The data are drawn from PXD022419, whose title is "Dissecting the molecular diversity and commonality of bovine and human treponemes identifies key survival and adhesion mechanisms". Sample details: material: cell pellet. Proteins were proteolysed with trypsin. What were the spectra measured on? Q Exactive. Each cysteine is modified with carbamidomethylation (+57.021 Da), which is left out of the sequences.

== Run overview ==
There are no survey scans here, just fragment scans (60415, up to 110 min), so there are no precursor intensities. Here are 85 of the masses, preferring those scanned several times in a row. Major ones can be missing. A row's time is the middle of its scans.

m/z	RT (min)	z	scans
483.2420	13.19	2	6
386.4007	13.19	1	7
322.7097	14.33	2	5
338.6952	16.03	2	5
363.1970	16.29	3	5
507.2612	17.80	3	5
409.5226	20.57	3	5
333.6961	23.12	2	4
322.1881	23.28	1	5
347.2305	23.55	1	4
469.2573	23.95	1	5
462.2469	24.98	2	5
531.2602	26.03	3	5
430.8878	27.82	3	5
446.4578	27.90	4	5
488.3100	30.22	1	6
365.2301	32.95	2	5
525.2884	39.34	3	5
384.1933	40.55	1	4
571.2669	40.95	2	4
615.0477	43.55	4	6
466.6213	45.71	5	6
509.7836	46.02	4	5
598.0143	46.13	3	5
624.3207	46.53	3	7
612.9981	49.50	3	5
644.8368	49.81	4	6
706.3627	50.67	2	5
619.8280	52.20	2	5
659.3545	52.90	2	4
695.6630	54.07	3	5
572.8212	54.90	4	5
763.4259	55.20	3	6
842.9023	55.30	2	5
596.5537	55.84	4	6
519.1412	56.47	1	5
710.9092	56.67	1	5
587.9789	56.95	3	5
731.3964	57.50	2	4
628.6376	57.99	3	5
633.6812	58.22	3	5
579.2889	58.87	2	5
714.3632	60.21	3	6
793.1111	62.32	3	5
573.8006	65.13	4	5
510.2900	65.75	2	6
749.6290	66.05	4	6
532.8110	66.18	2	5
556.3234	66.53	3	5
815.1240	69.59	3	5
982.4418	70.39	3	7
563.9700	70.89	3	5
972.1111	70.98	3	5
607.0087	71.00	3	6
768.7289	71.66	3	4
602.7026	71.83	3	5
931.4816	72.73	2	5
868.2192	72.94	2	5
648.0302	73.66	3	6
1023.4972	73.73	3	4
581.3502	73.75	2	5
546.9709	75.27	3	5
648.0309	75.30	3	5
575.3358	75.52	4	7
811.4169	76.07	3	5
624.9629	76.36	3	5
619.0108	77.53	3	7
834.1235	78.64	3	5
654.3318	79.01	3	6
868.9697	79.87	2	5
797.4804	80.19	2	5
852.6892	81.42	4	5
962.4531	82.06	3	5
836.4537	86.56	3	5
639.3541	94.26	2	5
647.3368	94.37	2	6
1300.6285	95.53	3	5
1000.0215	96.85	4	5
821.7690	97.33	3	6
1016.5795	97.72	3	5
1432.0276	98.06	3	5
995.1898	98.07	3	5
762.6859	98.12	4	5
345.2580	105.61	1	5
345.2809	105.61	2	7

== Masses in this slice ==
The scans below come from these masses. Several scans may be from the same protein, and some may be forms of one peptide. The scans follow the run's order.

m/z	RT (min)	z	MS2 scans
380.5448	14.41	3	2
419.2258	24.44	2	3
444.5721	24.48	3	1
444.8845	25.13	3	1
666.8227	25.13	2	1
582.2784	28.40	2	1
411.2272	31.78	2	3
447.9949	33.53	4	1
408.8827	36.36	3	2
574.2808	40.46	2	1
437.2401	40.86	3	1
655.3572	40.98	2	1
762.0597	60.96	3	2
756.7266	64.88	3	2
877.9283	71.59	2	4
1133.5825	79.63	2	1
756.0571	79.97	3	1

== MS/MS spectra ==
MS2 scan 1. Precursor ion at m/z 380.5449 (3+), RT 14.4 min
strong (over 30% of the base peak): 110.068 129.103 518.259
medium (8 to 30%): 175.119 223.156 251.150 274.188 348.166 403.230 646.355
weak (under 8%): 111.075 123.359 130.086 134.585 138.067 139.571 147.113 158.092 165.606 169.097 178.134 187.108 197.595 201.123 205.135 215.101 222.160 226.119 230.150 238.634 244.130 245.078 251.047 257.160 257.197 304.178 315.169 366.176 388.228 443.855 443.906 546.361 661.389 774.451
Ion assignments:
158.092: y1-17
175.119: y1
223.156: a2
238.634: b4-18^2
244.130: int(DK)
245.078: int(DE)
251.150: b2
257.160: y2-17
257.197: int(KK)
274.188: y2
315.169: y5-17^2
348.166: b3-18
366.176: b3
403.230: y3
518.259: y4
646.355: y5
774.451: y6
Top candidate: HLDKKDEVR
Confidence: 99%
Lower-ranked matches: n/a

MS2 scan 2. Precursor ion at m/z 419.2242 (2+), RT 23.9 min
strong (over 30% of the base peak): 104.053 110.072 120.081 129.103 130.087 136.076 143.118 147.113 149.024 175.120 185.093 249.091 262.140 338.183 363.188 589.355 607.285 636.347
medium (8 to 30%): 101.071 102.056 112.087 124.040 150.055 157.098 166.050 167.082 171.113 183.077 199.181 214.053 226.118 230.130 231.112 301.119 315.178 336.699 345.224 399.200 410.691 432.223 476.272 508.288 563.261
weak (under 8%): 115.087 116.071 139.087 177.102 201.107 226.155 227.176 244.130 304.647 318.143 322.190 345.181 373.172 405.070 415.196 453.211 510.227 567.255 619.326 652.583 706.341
Ion assignments:
104.053: immonium M
129.103: y1-18
130.087: y1-17
147.113: y1
185.093: b2-64
230.130: y4-17^2
244.130: y2-18
249.091: b2
262.140: y2
345.181: y3-18
363.188: y3
476.272: y4
589.355: y5
Top candidate: TM(+15.99)LITDK
Confidence: 99%
Lower-ranked matches: n/a

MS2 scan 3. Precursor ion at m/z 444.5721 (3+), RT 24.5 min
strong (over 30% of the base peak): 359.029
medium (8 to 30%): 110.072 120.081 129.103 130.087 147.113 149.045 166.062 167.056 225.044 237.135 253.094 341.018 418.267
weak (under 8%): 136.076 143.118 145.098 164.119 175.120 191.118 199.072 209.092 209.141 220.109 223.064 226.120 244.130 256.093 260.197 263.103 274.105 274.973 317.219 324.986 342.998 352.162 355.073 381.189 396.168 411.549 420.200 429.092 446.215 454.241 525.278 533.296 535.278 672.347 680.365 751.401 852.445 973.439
Ion assignments:
110.072: immonium H
120.081: immonium F
129.103: y1-18
130.087: y1-17
147.113: y1
209.141: a2
237.135: b2
256.093: int(DTG-18)
260.197: y2
274.105: int(DTG)
317.219: y3
352.162: b3
381.189: int(HDK)
411.549: y11^3
418.267: y4
533.296: y5
680.365: y6
751.401: y7
852.445: y8
Top candidate: VHDKTAFDTGIK
Confidence: 99%
Lower-ranked matches: n/a

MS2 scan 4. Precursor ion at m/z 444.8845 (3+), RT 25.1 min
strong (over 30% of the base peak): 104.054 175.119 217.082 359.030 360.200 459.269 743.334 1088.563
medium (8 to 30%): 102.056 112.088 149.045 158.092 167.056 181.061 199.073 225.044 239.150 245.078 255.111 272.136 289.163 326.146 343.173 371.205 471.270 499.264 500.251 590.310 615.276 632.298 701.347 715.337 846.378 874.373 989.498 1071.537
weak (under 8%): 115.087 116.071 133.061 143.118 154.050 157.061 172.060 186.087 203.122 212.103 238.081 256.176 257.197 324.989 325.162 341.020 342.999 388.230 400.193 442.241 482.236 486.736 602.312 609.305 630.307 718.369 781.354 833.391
Ion assignments:
102.056: immonium E
104.054: immonium M
112.088: immonium R-17
158.092: y1-17
175.119: y1
186.087: int(AN)
217.082: a2
245.078: b2
256.176: int(VR)
272.136: y2-17
289.163: y2
343.173: y3-17
360.200: y3
371.205: int(VRD)
400.193: int(RDQ)
442.241: y4-17
459.269: y4
482.236: b4-18
486.736: y8-17^2
499.264: int(VRDQ)
500.251: b4
590.310: y5
609.305: y10^2
615.276: b5
701.347: y6-17
715.337: a6
718.369: y6
743.334: b6
833.391: y7
846.378: a7
874.373: b7
989.498: y8
1071.537: y9-17
1088.563: y9
Top candidate: DEVRDQMVANR
Confidence: 99%
Lower-ranked matches: n/a

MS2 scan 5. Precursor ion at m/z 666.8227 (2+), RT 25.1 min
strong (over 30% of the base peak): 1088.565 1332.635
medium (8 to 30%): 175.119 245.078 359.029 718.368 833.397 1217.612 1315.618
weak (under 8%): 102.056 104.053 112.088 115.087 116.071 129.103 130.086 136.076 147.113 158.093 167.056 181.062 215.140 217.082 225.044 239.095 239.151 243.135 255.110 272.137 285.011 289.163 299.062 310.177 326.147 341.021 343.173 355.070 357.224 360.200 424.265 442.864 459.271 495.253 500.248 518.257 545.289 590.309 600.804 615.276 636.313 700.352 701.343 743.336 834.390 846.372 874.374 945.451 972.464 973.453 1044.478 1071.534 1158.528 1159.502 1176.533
Same neutral mass as scan 4, at another charge and at about the same time. Shared peaks include scan 4's y1, y2, y3, y4, y5, y6, y7 and y9.
Ion assignments:
102.056: immonium E
104.053: immonium M
112.088: immonium R-17
158.093: y1-17
175.119: y1
217.082: a2
245.078: b2
272.137: y2-17
289.163: y2
343.173: y3-17
360.200: y3
459.271: y4
495.253: y8^2
500.248: b4
590.309: y5
615.276: b5
701.343: y6-17
718.368: y6
743.336: b6
833.397: y7
874.374: b7
945.451: a8
972.464: y8-17
973.453: b8
1044.478: b9
1071.534: y9-17
1088.565: y9
1158.528: b10
1217.612: y10
1332.635: precursor
Top candidate: DEVRDQMVANR
Confidence: 99%
Lower-ranked matches: n/a

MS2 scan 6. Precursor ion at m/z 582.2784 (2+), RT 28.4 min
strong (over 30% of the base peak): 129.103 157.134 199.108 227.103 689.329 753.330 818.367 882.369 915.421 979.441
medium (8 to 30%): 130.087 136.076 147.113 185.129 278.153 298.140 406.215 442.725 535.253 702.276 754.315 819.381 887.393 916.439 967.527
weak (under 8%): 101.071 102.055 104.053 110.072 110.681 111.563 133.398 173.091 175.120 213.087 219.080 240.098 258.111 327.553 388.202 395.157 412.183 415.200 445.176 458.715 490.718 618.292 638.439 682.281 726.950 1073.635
Ion assignments:
101.071: immonium Q
102.055: immonium E
104.053: immonium M
129.103: y1-18
130.087: y1-17
147.113: y1
157.134: a2
185.129: b2
278.153: y2
298.140: int(PEA)
388.202: y3-18
406.215: y3
445.176: int(PEAM(+15.99))
535.253: y4
618.292: y5-64
682.281: y5
689.329: y6-64
702.276: int(PEAM(+15.99)EQ)
753.330: y6
818.367: y7-64
882.369: y7
915.421: y8-64
Top candidate: ALPEAM(+15.99)EQMK
Confidence: 99%
Lower-ranked matches: n/a

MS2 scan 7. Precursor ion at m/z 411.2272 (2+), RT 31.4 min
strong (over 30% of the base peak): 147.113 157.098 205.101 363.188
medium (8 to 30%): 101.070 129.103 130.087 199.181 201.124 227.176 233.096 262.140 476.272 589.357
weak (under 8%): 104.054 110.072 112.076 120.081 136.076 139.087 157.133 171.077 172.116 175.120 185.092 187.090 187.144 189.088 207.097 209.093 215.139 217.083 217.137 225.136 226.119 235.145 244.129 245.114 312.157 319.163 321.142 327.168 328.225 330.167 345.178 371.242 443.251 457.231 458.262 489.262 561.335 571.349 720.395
Compared with scan 2, the neutral mass is about 15.99 Da lighter. Shared peaks include that scan's y1, y2, y3, y4 and y5. Moved by the same mass: that scan's b2 to 233.096.
Ion assignments:
104.054: immonium M
129.103: y1-18
130.087: y1-17
147.113: y1
187.144: int(IT-28)
189.088: int(TD-28)
199.181: int(LI-28)
205.101: a2
215.139: int(IT)
217.083: int(TD)
227.176: int(LI)
233.096: b2
244.129: y2-18
245.114: y2-17
262.140: y2
312.157: int(ITD-18)
328.225: int(LIT)
330.167: int(ITD)
345.178: y3-18
363.188: y3
443.251: int(LITD)
458.262: y4-18
476.272: y4
571.349: y5-18
589.357: y5
720.395: y6
Top candidate: TMLITDK
Confidence: 99%
Lower-ranked matches: n/a

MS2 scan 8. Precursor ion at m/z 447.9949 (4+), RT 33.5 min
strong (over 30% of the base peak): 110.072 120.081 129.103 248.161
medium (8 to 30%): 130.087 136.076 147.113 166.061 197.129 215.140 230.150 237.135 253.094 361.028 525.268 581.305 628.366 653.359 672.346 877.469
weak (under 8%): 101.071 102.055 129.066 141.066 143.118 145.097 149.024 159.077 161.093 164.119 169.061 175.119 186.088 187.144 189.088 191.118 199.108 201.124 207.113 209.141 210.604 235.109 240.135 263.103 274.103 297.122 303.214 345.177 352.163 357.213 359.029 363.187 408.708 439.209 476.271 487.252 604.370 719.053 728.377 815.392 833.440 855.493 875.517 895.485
Compared with scan 3, the neutral mass is about 457.26 Da heavier. The peaks in common include scan 3's b2, b3 and y1. Moved by the same mass: that scan's y4 to 875.517 (y8 here).
Ion assignments:
110.072: immonium H
120.081: immonium F
129.103: y1-18
130.087: y1-17
147.113: y1
209.141: a2
230.150: y2-18
237.135: b2
248.161: y2
274.103: int(DTG)
345.177: y3-18
352.163: b3
357.213: int(KLD)
363.187: y3
476.271: y4
581.305: b5
604.370: y5
875.517: y8
Top candidate: VHDKTAFDTGIKLDTK
Confidence: 99%
Lower-ranked matches: n/a

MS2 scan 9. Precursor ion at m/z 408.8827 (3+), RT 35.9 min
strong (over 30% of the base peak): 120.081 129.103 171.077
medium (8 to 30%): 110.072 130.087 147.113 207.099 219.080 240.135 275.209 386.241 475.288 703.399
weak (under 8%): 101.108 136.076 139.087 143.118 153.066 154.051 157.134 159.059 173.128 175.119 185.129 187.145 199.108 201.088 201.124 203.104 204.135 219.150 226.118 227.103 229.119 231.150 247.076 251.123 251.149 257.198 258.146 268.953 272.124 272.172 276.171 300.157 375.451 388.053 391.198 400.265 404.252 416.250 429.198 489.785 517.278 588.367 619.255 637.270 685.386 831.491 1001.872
Ion assignments:
101.108: immonium K
120.081: immonium F
129.103: y1-18
130.087: y1-17
147.113: y1
219.080: a2
247.076: b2
257.198: y2-18
275.209: y2
300.157: int(DLA)
386.241: y3-18
391.198: int(FKD)
404.252: y3
416.250: y7^2
429.198: int(DLAE)
475.288: y4
489.785: y8^2
588.367: y5
619.255: b5-18
637.270: b5
685.386: y6-18
703.399: y6
831.491: y7
Top candidate: DMFKDLAEKK
Confidence: 99%
Lower-ranked matches: n/a

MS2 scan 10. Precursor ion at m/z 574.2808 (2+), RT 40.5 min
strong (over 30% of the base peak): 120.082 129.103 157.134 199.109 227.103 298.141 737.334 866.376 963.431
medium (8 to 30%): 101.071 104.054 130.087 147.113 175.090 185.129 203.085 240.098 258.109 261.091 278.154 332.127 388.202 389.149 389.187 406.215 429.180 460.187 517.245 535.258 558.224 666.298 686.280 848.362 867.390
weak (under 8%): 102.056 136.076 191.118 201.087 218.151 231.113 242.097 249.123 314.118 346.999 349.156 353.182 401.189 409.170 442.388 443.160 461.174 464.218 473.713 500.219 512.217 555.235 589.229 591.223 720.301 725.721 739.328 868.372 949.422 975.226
Against scan 6, this peptide measures about 16.00 Da lighter. Recurring here: that scan's b2, y1, y2, y3 and y4. Moved by the same mass: that scan's y5 to 666.298, y6 to 737.334, y7 to 866.376.
Ion assignments:
101.071: immonium Q
102.056: immonium E
104.054: immonium M
129.103: y1-18
130.087: y1-17
147.113: y1
157.134: a2
175.090: int(AM-28)
185.129: b2
199.109: int(PE-28)
201.087: int(EA)
203.085: int(AM)
227.103: int(PE)
240.098: int(EQ-18)
258.109: int(EQ)
261.091: int(ME)
278.154: y2
298.141: int(PEA)
314.118: int(EAM-18)
332.127: int(EAM)
388.202: y3-18
389.149: int(MEQ)
389.187: y3-17
406.215: y3
429.180: int(PEAM)
460.187: int(AMEQ)
461.174: int(EAME)
517.245: y4-18
535.258: y4
558.224: int(PEAME)
666.298: y5
686.280: int(PEAMEQ)
720.301: y6-17
737.334: y6
848.362: y7-18
866.376: y7
963.431: y8
Top candidate: ALPEAMEQMK
Confidence: 99%
Lower-ranked matches: n/a

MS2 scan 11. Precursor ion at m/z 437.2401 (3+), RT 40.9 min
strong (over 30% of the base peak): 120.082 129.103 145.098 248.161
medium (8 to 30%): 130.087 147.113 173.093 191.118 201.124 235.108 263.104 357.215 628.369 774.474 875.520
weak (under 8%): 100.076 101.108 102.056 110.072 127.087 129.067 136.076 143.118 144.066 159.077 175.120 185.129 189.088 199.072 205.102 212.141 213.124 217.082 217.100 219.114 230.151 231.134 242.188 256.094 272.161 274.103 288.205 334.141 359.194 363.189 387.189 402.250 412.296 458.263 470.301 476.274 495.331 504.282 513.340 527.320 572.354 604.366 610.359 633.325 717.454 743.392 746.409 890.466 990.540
Against scan 8, this peptide measures about 479.25 Da lighter. The peaks in common include scan 8's y1, y2, y3, y4, y5 and y8.
Ion assignments:
101.108: immonium K
120.082: immonium F
129.103: y1-18
130.087: y1-17
145.098: a2
147.113: y1
159.077: int(TG)
173.093: b2
189.088: int(DT-28)
191.118: int(AF-28)
199.072: int(DT-18)
217.082: int(DT)
219.114: int(AF)
230.151: y2-18
231.134: y2-17
235.108: int(FD-28)
242.188: int(IK)
248.161: y2
256.094: int(DTG-18)
263.104: int(FD)
272.161: int(TGI)
274.103: int(DTG)
334.141: int(AFD)
357.215: int(KLD)
363.189: y3
387.189: int(DTGI)
412.296: int(GIKL)
458.263: y4-18
470.301: int(IKLD)
476.274: y4
604.366: y5
717.454: y6
774.474: y7
875.520: y8
990.540: y9
Top candidate: TAFDTGIKLDTK
Confidence: 99%
Lower-ranked matches: n/a

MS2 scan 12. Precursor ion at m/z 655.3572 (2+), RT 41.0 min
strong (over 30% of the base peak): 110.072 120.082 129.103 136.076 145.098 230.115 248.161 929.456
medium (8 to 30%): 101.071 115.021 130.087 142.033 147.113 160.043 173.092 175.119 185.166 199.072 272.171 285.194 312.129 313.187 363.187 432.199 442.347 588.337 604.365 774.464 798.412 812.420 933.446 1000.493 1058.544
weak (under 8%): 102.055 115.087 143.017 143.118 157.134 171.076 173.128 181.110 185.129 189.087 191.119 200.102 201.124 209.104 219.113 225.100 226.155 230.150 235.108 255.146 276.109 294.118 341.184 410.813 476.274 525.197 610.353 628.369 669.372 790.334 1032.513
The same neutral mass as scan 11, in a different charge state and at about the same time. The peaks in common include that scan's b2, y1, y2, y3, y4, y5 and y7.
Ion assignments:
120.082: immonium F
129.103: y1-18
130.087: y1-17
145.098: a2
147.113: y1
173.092: b2
230.150: y2-18
248.161: y2
363.187: y3
476.274: y4
604.365: y5
774.464: y7
Top candidate: TAFDTGIKLDTK
Confidence: 99%
Lower-ranked matches: n/a

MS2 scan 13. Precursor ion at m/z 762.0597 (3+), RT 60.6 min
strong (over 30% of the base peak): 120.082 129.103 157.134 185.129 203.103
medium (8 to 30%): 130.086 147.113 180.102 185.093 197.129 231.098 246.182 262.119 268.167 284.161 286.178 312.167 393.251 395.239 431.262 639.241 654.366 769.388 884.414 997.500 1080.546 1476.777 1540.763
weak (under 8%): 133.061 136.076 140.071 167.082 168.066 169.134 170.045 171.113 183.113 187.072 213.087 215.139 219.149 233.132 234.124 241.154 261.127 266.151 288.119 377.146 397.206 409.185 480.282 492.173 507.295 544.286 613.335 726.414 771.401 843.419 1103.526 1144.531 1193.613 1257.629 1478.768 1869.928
Ion assignments:
120.082: immonium F
129.103: y1-18
130.086: y1-17
147.113: y1
157.134: a2
167.082: int(PS-18)
185.093: int(PS)
185.129: b2
187.072: int(EG)
197.129: y3^2
203.103: int(TE-28)
213.087: int(TE-18)
215.139: int(LT)
231.098: int(TE)
233.132: int(LM(+15.99)-28)
234.124: int(FN-28)
246.182: y2
261.127: int(LM(+15.99))
262.119: int(FN)
266.151: int(PSV-18)
268.167: b3-18
284.161: int(PSV)
286.178: b3
288.119: int(TEG)
377.146: int(DFN)
393.251: y3
397.206: b4-18
409.185: int(FNF)
492.173: int(DDFN)
507.295: y4
654.366: y5
769.388: y6
884.414: y7
997.500: y8
1080.546: y9-64
1144.531: y9
1257.629: y10
1476.777: y13-64
1540.763: y13
1869.928: y17
Top candidate: ALTEGGSKPSVLM(+15.99)IDDFNFVK
Confidence: 99%
Lower-ranked matches: n/a

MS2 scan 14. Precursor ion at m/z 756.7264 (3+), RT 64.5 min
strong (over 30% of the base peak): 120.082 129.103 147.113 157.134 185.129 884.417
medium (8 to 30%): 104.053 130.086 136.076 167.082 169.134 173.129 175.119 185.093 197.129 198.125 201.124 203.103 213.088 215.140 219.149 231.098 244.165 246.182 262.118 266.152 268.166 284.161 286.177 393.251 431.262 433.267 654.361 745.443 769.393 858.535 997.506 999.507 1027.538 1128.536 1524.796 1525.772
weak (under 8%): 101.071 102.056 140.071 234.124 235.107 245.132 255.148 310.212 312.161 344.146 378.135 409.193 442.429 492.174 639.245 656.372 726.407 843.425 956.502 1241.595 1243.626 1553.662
Relative to scan 13, the neutral mass is about 16.00 Da lighter. Shared peaks include scan 13's y1, y2, y3, y3^2, y5, y6, y7 and y8. Shifted by that mass: scan 13's y9 to 1128.536.
Ion assignments:
102.056: immonium E
104.053: immonium M
120.082: immonium F
129.103: y1-18
130.086: y1-17
147.113: y1
157.134: a2
167.082: int(PS-18)
185.093: int(PS)
185.129: b2
197.129: y3^2
203.103: int(TE-28)
213.088: int(TE-18)
215.140: int(LT)
231.098: int(TE)
234.124: int(FN-28)
245.132: int(LM)
246.182: y2
262.118: int(FN)
266.152: int(PSV-18)
268.166: b3-18
284.161: int(PSV)
286.177: b3
344.146: int(IDD)
393.251: y3
492.174: int(DDFN)
654.361: y5
769.393: y6
884.417: y7
997.506: y8
1027.538: b11
1128.536: y9
Top candidate: ALTEGGSKPSVLMIDDFNFVK
Confidence: 99%
Lower-ranked matches: n/a

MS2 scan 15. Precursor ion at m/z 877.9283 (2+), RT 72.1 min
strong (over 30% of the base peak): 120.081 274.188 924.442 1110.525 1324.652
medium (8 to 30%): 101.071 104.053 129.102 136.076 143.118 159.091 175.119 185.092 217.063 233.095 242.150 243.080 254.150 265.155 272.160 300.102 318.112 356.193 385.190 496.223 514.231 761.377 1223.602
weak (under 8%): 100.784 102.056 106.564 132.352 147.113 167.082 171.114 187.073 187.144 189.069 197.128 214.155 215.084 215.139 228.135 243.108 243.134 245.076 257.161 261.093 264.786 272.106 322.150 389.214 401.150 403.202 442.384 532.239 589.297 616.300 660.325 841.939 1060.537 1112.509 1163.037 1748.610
Ion assignments:
102.056: a1
104.053: immonium M
136.076: immonium Y
143.118: int(GL-28)
159.091: immonium W
171.114: int(GL)
175.119: y1
187.144: int(LT-28)
189.069: int(MG)
197.128: int(LT-18)
215.139: int(LT)
233.095: a2
243.080: b2-18
245.076: int(ED)
254.150: int(GLT-18)
257.161: y2-17
261.093: b2
272.160: int(GLT)
274.188: y2
300.102: b3-18
318.112: b3
389.214: y3
403.202: int(MGLT)
514.231: b5-18
532.239: b5
589.297: y5
660.325: y6
761.377: y7
924.442: y8
1110.525: y9
1223.602: y10
1324.652: y11
Top candidate: EMGLTIWYTAAEDVR
Confidence: 99%
Lower-ranked matches: n/a

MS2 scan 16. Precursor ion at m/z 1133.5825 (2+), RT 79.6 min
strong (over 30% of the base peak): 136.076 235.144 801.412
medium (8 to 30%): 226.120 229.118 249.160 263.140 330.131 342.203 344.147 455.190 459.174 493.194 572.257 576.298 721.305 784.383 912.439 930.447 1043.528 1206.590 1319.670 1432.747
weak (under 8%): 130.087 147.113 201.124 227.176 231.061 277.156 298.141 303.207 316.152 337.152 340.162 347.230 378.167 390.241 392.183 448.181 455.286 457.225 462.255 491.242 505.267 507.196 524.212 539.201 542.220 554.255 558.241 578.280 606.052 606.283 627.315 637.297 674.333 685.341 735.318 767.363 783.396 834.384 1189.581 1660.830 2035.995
Ion assignments:
130.087: y1-17
136.076: immonium Y
147.113: y1
201.124: int(SI)
226.120: int(PQ)
227.176: int(II)
229.118: int(DI)
231.061: int(DD)
235.144: a2
249.160: int(LY-28)
263.140: b2
277.156: int(LY)
298.141: int(DSI-18)
316.152: int(DSI)
330.131: int(VDD)
340.162: int(PQN)
342.203: int(IDI)
344.147: int(DDI)
347.230: y3
378.167: b3
390.241: int(ILY)
455.190: int(PQND)
455.286: int(IDII)
459.174: int(DDID)
462.255: y4
493.194: b4
542.220: int(PQNDS)
576.298: y5
578.280: a5
606.283: b5
721.305: b6
783.396: y7-18
784.383: y7-17
801.412: y7
834.384: b7
912.439: y8-18
930.447: y8
1043.528: y9
1189.581: y10-17
1206.590: y10
1319.670: y11
1432.747: y12
Top candidate: YVDDIDIILYLEPQNDSIK
Confidence: 99%
Lower-ranked matches: n/a

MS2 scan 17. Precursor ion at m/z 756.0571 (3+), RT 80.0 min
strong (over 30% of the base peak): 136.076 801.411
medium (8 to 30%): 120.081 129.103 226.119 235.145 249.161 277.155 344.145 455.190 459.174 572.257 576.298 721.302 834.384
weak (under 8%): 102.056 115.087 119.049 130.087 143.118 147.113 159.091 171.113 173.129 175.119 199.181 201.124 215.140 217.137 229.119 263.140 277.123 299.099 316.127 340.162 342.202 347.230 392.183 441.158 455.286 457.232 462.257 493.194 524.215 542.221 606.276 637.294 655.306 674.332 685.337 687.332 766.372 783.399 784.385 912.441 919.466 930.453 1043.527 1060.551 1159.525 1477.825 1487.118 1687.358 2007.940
Same neutral mass as scan 16, in a different charge state and at about the same time. Recurring here: that scan's b7, y1, y3, y4, y5, y7, y8 and y9.
Ion assignments:
102.056: immonium E
129.103: y1-18
130.087: y1-17
136.076: immonium Y
147.113: y1
173.129: int(SI-28)
201.124: int(SI)
226.119: int(PQ)
229.119: int(DI)
235.145: a2
249.161: int(LY-28)
263.140: b2
277.155: int(LY)
340.162: int(PQN)
342.202: int(IDI)
344.145: int(DDI)
347.230: y3
455.190: int(PQND)
455.286: int(IDII)
457.232: int(DIDI)
459.174: int(DDID)
462.257: y4
493.194: b4
542.221: int(PQNDS)
576.298: y5
606.276: b5
655.306: int(PQNDSI)
687.332: y6-17
721.302: b6
783.399: y7-18
784.385: y7-17
801.411: y7
834.384: b7
912.441: y8-18
930.453: y8
1043.527: y9
1060.551: b9
Top candidate: YVDDIDIILYLEPQNDSIK
Confidence: 99%
Lower-ranked matches: n/a

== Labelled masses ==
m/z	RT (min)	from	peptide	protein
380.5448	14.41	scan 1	HLDKKDEVR	Uncharacterized protein (A0A0B7GVI6)
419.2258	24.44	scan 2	TM(+15.99)LITDK	Uncharacterized protein (A0A0B7GVI6)
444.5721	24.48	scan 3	VHDKTAFDTGIK	Uncharacterized protein (A0A0B7GVI6)
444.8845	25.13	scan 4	DEVRDQMVANR	Uncharacterized protein (A0A0B7GVI6)
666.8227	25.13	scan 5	DEVRDQMVANR	Uncharacterized protein (A0A0B7GVI6)
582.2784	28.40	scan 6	ALPEAM(+15.99)EQMK	Uncharacterized protein (A0A0B7GVI6)
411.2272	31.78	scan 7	TMLITDK	Uncharacterized protein (A0A0B7GVI6)
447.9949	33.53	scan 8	VHDKTAFDTGIKLDTK	Uncharacterized protein (A0A0B7GVI6)
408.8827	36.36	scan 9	DMFKDLAEKK	Uncharacterized protein (A0A0B7GVI6)
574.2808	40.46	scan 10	ALPEAMEQMK	Uncharacterized protein (A0A0B7GVI6)
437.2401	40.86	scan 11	TAFDTGIKLDTK	Uncharacterized protein (A0A0B7GVI6)
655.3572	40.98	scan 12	TAFDTGIKLDTK	Uncharacterized protein (A0A0B7GVI6)
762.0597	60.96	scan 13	ALTEGGSKPSVLM(+15.99)IDDFNFVK	Uncharacterized protein (A0A0B7GVI6)
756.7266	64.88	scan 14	ALTEGGSKPSVLMIDDFNFVK	Uncharacterized protein (A0A0B7GVI6)
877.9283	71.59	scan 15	EMGLTIWYTAAEDVR	Uncharacterized protein (A0A0B7GVI6)
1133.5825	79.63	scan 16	YVDDIDIILYLEPQNDSIK	Uncharacterized protein (A0A0B7GVI6)
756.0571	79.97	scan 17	YVDDIDIILYLEPQNDSIK	Uncharacterized protein (A0A0B7GVI6)

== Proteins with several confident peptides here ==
- Scans 1, 2, 3, 4, 5, 6, 7, 8, 9, 10, 11, 12, 13, 14, 15, 16 and 17: 11 peptides of Uncharacterized protein (FUT82_09835, A0A0B7GVI6, Treponema phagedenis). These scans cover residues 75-100, 121-151, 156-170, 181-199 and 205-227 of its 227 residues.